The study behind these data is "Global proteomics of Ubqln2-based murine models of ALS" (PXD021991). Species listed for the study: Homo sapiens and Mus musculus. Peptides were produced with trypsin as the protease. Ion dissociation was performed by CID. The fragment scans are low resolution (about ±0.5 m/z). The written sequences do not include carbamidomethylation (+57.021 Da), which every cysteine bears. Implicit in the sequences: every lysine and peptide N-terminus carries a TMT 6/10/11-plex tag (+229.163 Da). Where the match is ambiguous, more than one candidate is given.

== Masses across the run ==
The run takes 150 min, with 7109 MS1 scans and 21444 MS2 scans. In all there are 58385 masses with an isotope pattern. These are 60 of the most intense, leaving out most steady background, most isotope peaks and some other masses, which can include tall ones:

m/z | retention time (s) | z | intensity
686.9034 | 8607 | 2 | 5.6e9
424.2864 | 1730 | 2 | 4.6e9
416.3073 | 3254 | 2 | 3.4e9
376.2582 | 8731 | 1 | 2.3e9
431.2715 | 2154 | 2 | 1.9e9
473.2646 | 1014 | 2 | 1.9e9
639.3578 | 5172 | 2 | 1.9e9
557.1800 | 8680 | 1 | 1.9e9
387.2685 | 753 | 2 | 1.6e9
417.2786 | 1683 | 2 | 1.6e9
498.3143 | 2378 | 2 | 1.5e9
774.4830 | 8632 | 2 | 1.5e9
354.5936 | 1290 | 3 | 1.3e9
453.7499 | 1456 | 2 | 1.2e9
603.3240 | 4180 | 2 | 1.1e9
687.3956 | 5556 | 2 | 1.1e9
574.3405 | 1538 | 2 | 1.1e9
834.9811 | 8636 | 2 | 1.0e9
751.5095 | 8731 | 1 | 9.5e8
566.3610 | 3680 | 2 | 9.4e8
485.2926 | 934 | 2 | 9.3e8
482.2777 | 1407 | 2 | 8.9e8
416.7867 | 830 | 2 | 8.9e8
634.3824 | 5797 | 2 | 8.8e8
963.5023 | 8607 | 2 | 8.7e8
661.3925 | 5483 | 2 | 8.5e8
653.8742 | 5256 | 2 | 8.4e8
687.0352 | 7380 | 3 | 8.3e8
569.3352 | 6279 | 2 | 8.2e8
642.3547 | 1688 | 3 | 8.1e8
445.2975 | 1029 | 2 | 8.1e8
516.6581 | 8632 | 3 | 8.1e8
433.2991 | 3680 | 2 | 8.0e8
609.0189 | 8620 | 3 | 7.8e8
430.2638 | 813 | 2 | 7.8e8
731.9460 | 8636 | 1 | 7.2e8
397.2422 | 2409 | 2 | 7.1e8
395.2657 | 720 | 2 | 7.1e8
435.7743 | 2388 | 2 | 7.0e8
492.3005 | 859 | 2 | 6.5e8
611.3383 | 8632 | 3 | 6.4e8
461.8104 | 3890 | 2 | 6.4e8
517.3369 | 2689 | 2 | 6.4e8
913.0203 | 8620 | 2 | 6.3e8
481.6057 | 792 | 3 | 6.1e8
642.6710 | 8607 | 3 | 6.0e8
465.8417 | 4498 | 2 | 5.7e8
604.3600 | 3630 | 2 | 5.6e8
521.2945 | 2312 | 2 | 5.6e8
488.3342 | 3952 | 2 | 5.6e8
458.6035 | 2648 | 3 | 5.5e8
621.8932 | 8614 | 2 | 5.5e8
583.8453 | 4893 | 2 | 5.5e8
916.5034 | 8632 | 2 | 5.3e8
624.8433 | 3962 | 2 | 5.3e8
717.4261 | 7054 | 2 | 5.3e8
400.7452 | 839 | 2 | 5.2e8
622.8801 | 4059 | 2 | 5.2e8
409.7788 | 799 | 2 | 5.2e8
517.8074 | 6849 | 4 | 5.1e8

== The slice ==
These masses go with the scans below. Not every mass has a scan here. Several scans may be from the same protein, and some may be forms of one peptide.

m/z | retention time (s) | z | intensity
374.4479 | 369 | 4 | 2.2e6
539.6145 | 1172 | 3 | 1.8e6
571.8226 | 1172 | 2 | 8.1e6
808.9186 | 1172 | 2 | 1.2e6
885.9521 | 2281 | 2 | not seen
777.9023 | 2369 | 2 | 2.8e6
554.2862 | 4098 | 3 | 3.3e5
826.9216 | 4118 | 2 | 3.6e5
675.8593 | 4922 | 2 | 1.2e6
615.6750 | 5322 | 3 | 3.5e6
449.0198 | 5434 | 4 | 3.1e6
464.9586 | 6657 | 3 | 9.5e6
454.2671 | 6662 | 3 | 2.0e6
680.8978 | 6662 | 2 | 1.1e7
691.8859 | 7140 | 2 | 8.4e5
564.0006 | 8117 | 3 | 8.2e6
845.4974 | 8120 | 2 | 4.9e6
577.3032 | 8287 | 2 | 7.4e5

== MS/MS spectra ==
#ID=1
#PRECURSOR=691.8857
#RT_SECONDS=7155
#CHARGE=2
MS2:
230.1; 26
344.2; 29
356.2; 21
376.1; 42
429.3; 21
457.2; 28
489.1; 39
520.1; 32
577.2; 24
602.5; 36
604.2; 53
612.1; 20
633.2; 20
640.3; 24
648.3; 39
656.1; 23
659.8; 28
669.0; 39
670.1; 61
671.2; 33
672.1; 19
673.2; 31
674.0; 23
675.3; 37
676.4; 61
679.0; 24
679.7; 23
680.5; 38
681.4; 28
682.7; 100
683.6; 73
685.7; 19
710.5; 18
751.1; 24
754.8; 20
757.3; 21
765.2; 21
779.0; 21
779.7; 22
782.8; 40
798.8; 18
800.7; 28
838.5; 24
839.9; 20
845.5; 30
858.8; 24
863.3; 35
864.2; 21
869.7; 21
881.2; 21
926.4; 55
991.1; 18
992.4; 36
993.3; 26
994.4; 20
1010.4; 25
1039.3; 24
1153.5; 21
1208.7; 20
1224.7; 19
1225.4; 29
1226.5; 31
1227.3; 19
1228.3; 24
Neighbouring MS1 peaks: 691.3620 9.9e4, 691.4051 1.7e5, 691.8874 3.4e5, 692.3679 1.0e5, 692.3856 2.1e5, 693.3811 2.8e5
Best match: NLFSATFPTR
How sure: 0.99
Alternatives: nothing close
Peaks accounted for: 520.1 y4 | 926.4 y8 | 1039.3 y9 | 344.2 b1 | 457.2 b2 | 604.2 b3 | 863.3 b6 | 1010.4 b7 | 1208.7 b9 | 673.2 b4-H2O | 992.4 b7-H2O | 429.3 a2 | 682.7 prec-H2O^2 | 864.2 b6 isotope | 993.3 b7-H2O isotope

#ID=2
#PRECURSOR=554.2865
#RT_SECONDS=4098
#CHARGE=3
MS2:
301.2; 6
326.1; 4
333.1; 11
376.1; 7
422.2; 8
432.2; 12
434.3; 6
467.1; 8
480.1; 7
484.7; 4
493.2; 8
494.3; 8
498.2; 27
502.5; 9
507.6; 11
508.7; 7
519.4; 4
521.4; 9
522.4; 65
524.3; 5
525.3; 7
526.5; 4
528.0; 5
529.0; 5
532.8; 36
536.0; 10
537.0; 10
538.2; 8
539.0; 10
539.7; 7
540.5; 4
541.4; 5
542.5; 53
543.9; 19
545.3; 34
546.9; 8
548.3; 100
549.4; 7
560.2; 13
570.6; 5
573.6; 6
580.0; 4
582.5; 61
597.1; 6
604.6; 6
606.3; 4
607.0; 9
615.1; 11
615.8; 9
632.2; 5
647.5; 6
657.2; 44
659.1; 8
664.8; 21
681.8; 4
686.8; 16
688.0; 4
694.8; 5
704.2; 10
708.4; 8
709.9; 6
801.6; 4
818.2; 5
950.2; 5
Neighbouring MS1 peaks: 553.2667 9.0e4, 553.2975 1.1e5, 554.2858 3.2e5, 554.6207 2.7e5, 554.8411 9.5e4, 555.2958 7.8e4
Best match: CPAVWNGSGAVSAR
How sure: 0.99
Alternatives: nothing close
Peaks accounted for: 333.1 y3 | 432.2 y4 | 560.2 y6 | 704.2 y8 | 502.5 y10^2 | 657.2 b4 | 507.6 b7^2 | 615.1 b10^2 | 664.8 b11^2 | 708.4 b12^2 | 548.3 prec-H2O^3

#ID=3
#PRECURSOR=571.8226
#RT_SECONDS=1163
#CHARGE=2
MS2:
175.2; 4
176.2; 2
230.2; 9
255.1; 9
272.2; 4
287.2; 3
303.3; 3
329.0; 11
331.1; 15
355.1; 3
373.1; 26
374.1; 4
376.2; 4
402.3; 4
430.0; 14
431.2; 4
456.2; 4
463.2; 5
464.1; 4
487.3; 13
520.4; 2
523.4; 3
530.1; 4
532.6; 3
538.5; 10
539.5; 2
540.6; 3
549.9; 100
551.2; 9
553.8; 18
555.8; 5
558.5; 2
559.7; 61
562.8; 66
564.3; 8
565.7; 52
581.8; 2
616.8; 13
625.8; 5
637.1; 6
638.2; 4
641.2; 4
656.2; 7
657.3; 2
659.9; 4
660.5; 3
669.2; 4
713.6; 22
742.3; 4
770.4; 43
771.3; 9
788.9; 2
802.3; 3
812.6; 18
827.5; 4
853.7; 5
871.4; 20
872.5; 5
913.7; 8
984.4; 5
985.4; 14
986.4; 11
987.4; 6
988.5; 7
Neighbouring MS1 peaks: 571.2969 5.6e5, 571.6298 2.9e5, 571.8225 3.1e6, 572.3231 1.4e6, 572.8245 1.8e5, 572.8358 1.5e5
Best match: TVGPGETPR
How sure: 0.99
Alternatives: nothing close
Peaks accounted for: 175.2 y1 | 272.2 y2 | 373.1 y3 | 656.2 y6 | 329.0 y6^2 | 713.6 y7 | 812.6 y8 | 331.1 b1 | 430.0 b2 | 487.3 b3 | 641.2 b5 | 770.4 b6 | 871.4 b7 | 255.1 y2-NH3 | 355.1 y3-H2O | 303.3 a1 | 402.3 a2 | 562.8 prec-H2O^2 | 374.1 y3 isotope | 431.2 b2 isotope | 657.3 y6 isotope | 771.3 b6 isotope | 872.5 b7 isotope

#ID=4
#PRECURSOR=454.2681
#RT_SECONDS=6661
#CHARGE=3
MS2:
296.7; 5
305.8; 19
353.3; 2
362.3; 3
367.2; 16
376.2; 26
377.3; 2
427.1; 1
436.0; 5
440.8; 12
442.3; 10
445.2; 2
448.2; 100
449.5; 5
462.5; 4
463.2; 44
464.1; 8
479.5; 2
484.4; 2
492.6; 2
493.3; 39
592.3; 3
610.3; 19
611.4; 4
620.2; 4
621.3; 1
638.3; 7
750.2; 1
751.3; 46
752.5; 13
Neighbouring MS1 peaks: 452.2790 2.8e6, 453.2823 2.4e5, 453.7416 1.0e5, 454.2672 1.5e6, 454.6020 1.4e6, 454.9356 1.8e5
Best match: SYASLFSK
How sure: 0.99
Alternatives: nothing close
Peaks accounted for: 376.2 y1 | 463.2 y2 | 610.3 y3 | 305.8 y3^2 | 362.3 y4^2 | 638.3 b4 | 751.3 b5 | 493.3 b7^2 | 592.3 y3-H2O | 353.3 y4-H2O^2 | 620.2 b4-H2O | 367.2 b5-H2O^2 | 440.8 b6-H2O^2 | 448.2 prec-H2O^3 | 377.3 y1 isotope | 464.1 y2 isotope | 611.4 y3 isotope | 621.3 b4-H2O isotope

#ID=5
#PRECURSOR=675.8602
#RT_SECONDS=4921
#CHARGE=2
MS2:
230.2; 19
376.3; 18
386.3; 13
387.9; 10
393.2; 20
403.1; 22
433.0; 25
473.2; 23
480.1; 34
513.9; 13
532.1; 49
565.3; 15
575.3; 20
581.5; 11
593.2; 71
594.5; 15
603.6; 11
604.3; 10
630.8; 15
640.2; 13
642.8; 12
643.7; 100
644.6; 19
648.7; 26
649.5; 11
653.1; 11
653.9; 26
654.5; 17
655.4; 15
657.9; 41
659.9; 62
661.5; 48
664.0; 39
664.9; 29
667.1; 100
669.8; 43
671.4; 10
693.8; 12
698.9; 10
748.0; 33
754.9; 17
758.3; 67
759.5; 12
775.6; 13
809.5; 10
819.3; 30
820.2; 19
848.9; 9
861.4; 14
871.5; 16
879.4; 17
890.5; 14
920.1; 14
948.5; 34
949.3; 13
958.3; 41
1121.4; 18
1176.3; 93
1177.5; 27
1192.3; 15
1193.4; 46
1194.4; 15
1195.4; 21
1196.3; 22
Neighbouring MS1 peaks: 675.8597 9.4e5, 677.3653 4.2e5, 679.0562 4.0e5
Best match: YSIPEELDR
How sure: 0.99
Alternatives: nothing close
Peaks accounted for: 403.1 y3 | 532.1 y4 | 661.5 y5 | 758.3 y6 | 871.5 y7 | 958.3 y8 | 393.2 b1 | 480.1 b2 | 593.2 b3 | 819.3 b5 | 948.5 b6 | 1176.3 b8 | 575.3 b3-H2O | 565.3 a3 | 667.1 prec-H2O^2 | 759.5 y6 isotope | 820.2 b5 isotope | 949.3 b6 isotope | 1177.5 b8 isotope

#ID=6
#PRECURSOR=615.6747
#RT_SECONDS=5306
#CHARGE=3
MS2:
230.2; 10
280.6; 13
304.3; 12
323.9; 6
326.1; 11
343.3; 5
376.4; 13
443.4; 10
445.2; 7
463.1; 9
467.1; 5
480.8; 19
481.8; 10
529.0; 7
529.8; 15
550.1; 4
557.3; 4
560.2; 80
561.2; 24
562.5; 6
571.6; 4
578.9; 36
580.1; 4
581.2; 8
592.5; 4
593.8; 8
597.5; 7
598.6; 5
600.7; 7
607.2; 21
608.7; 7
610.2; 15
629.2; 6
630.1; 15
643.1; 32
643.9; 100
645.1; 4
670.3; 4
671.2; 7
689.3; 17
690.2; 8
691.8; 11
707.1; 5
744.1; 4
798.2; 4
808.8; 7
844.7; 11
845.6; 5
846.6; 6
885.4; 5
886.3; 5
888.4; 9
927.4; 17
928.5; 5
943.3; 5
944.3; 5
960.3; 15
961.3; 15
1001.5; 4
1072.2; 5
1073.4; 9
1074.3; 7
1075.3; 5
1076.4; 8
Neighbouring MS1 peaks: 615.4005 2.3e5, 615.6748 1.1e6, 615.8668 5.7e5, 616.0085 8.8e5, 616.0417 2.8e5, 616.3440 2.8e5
Best match: RMEWGAPVEPSK
How sure: 0.99
Alternatives: nothing close
Peaks accounted for: 376.4 y1 | 463.1 y2 | 560.2 y3 | 280.6 y3^2 | 689.3 y4 | 885.4 y6 | 443.4 y6^2 | 960.3 b6 | 480.8 b6^2 | 529.8 b7^2 | 578.9 b8^2 | 643.1 b9^2 | 691.8 b10^2 | 671.2 y4-H2O | 561.2 y3 isotope | 690.2 y4 isotope

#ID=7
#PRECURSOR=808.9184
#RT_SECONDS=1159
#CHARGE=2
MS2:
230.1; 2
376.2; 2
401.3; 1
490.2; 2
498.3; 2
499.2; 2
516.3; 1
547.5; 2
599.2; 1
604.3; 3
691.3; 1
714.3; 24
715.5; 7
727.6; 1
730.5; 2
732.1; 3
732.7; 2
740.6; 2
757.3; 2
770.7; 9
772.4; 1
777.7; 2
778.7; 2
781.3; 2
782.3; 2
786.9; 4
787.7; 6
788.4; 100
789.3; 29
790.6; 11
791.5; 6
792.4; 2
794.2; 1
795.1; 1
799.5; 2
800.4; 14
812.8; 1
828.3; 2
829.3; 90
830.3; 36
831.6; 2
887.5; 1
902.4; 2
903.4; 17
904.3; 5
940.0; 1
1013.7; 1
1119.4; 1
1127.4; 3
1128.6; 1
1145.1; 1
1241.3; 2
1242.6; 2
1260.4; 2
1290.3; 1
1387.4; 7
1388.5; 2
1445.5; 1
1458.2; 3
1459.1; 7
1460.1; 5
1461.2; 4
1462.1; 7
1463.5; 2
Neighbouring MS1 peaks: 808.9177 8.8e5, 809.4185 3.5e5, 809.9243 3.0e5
Best match: PGNTDDPSGGNK
How sure: 0.99
Alternatives: nothing close
Peaks accounted for: 376.2 y1 | 490.2 y2 | 604.3 y4 | 691.3 y5 | 788.4 y6 | 903.4 y7 | 498.3 b3 | 714.3 b5 | 829.3 b6 | 1127.4 b10 | 789.3 y6 isotope | 830.3 b6 isotope | 904.3 y7 isotope

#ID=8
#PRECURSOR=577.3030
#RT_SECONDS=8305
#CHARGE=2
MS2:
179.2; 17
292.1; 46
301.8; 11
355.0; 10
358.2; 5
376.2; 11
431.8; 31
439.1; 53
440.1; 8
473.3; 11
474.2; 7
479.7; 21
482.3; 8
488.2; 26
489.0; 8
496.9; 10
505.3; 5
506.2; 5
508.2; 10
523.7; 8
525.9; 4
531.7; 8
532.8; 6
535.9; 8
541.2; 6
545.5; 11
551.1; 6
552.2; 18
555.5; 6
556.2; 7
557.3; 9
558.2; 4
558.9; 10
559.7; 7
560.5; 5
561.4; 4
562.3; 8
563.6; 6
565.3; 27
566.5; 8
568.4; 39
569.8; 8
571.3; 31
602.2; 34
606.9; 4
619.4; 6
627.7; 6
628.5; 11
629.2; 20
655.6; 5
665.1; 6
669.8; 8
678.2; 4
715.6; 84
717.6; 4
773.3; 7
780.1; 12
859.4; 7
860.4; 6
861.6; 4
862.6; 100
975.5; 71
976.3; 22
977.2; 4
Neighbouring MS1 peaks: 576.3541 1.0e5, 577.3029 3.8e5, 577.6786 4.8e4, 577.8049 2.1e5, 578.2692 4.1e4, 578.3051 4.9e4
Best match: MQLIM[Oxidation]LC
How sure: 0.98
Alternatives: nothing close
Peaks accounted for: 179.2 y1 | 292.1 y2 | 439.1 y3 | 552.2 y4 | 602.2 b3 | 715.6 b4 | 862.6 b5 | 975.5 b6 | 568.4 prec-H2O^2 | 440.1 y3 isotope | 976.3 b6 isotope

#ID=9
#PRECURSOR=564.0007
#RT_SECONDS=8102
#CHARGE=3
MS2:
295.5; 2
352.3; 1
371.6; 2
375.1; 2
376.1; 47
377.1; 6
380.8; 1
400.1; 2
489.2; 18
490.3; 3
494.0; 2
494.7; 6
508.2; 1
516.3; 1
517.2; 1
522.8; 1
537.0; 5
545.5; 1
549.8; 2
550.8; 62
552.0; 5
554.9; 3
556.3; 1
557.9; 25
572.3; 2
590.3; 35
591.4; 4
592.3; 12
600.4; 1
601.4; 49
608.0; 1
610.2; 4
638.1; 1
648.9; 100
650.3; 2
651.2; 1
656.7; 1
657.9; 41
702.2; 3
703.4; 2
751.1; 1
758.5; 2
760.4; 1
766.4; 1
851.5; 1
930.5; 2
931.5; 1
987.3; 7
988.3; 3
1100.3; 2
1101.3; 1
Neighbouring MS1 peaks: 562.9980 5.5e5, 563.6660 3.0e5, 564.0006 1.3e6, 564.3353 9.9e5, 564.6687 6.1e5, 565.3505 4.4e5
Best match: ITEEPMGITLK
How sure: 0.99
Alternatives: nothing close
Peaks accounted for: 376.1 y1 | 489.2 y2 | 590.3 y3 | 295.5 y3^2 | 760.4 y5 | 494.7 y7^2 | 702.2 b4 | 987.3 b7 | 494.0 b7^2 | 550.8 b8^2 | 601.4 b9^2 | 657.9 b10^2 | 592.3 b9-H2O^2 | 648.9 b10-H2O^2 | 557.9 prec-H2O^3 | 377.1 y1 isotope | 490.3 y2 isotope | 591.4 y3 isotope | 988.3 b7 isotope

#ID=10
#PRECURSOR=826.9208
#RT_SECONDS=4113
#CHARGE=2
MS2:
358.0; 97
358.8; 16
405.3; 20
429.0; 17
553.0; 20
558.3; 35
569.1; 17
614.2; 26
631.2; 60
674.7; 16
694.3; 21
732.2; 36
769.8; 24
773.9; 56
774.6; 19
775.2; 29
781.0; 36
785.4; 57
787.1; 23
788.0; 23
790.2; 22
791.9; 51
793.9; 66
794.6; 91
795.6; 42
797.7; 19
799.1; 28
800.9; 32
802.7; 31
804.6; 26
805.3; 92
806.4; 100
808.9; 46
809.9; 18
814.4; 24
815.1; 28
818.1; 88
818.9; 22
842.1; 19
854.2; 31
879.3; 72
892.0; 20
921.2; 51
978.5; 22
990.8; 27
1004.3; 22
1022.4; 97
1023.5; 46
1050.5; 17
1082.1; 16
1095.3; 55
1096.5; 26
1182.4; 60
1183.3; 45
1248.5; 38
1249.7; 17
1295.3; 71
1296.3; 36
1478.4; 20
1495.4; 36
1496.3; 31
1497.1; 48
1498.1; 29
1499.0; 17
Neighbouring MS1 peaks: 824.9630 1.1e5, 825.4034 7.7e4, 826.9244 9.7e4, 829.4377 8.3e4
Best match: QLSSEFTPETER
How sure: 0.99
Alternatives: nothing close
Peaks accounted for: 631.2 y5 | 732.2 y6 | 879.3 y7 | 1095.3 y9 | 1182.4 y10 | 1295.3 y11 | 358.0 b1 | 558.3 b3 | 921.2 b6 | 1022.4 b7 | 1248.5 b9 | 614.2 y5-NH3 | 1004.3 b7-H2O | 818.1 prec-H2O^2 | 358.8 b1 isotope | 1023.5 b7 isotope | 1096.5 y9 isotope | 1183.3 y10 isotope | 1296.3 y11 isotope

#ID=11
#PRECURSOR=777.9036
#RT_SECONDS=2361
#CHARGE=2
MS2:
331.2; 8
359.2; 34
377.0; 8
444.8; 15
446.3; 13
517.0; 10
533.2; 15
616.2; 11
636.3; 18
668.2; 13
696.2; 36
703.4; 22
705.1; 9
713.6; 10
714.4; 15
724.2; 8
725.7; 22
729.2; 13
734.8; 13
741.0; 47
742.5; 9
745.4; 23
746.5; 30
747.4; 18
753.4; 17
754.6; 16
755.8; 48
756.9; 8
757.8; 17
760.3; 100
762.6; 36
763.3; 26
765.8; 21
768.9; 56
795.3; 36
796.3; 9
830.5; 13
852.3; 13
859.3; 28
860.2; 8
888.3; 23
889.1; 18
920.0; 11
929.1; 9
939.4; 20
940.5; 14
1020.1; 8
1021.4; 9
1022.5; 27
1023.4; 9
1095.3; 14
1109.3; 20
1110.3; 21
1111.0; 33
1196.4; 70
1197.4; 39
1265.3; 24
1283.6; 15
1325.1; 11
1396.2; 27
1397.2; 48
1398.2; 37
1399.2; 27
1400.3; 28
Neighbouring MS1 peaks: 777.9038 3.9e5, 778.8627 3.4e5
Best match: ESSYVGSVGTSPR
How sure: 0.99
Alternatives: nothing close
Peaks accounted for: 517.0 y5 | 616.2 y6 | 703.4 y7 | 760.3 y8 | 859.3 y9 | 1022.5 y10 | 1109.3 y11 | 1196.4 y12 | 446.3 b2 | 533.2 b3 | 696.2 b4 | 795.3 b5 | 852.3 b6 | 939.4 b7 | 1283.6 b11 | 331.2 a1 | 668.2 a4 | 359.2 y3 or b1 | 768.9 prec-H2O^2 | 796.3 b5 isotope | 860.2 y9 isotope | 940.5 b7 isotope | 1023.4 y10 isotope | 1197.4 y12 isotope

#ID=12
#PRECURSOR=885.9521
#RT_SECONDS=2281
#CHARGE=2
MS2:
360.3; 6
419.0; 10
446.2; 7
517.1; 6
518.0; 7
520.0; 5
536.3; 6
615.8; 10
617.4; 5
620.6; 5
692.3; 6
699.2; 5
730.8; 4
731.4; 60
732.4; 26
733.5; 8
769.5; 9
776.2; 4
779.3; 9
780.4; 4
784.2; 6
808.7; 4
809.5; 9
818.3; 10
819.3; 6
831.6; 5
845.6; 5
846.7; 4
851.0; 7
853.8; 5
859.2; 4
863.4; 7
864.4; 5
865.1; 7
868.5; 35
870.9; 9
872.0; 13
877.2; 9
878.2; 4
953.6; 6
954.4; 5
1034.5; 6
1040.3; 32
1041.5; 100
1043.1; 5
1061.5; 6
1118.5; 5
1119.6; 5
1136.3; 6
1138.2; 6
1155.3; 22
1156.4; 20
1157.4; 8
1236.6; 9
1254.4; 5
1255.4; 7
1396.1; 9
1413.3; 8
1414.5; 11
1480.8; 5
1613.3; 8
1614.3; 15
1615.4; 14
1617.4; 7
Best match: ESAVDSSSSGVCK
How sure: 0.99
Alternatives: nothing close
Peaks accounted for: 536.3 y2 | 692.3 y4 | 779.3 y5 | 953.6 y7 | 1040.3 y8 | 1155.3 y9 | 446.2 b2 | 517.1 b3 | 731.4 b5 | 818.3 b6 | 617.4 y3-H2O | 1236.6 y10-H2O | 1061.5 b9-H2O | 1118.5 b10-H2O | 732.4 b5 isotope | 780.4 y5 isotope | 819.3 b6 isotope | 1119.6 b10-H2O isotope | 1156.4 y9 isotope

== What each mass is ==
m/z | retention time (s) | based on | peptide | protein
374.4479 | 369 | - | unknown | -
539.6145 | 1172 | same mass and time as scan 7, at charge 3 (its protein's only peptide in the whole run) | PGNTDDPSGGNK | Hnrnpll (rests on one peptide)
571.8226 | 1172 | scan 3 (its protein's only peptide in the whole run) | TVGPGETPR | Tmem245 (rests on one peptide)
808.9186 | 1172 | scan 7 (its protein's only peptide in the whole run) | PGNTDDPSGGNK | Hnrnpll (rests on one peptide)
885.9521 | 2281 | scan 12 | ESAVDSSSSGVCK | Larp7
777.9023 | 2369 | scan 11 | ESSYVGSVGTSPR | Frmpd3
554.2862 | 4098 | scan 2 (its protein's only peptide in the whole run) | CPAVWNGSGAVSAR | Stxbp3 (rests on one peptide)
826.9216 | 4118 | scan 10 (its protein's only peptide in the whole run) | QLSSEFTPETER | Ppm1m (rests on one peptide)
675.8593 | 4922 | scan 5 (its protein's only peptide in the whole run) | YSIPEELDR | Pcdhgb7 (rests on one peptide)
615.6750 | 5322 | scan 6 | RMEWGAPVEPSK | Gspt2
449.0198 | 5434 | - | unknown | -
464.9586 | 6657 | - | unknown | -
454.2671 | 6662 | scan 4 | SYASLFSK | Uba2
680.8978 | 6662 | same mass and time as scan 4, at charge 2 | SYASLFSK | Uba2
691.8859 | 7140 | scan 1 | NLFSATFPTR | Frmpd3
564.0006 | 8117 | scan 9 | ITEEPMGITLK | Mpp1
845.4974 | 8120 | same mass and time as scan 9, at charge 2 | ITEEPMGITLK | Mpp1
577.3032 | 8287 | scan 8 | MQLIM[Oxidation]LC | Gstm1

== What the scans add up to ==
- Scans 1 and 11: 2 peptides of Frmpd3 (Frmpd3, A0A3G0YW97). These scans cover residues 502-514 and 1228-1237 of its 1777 residues.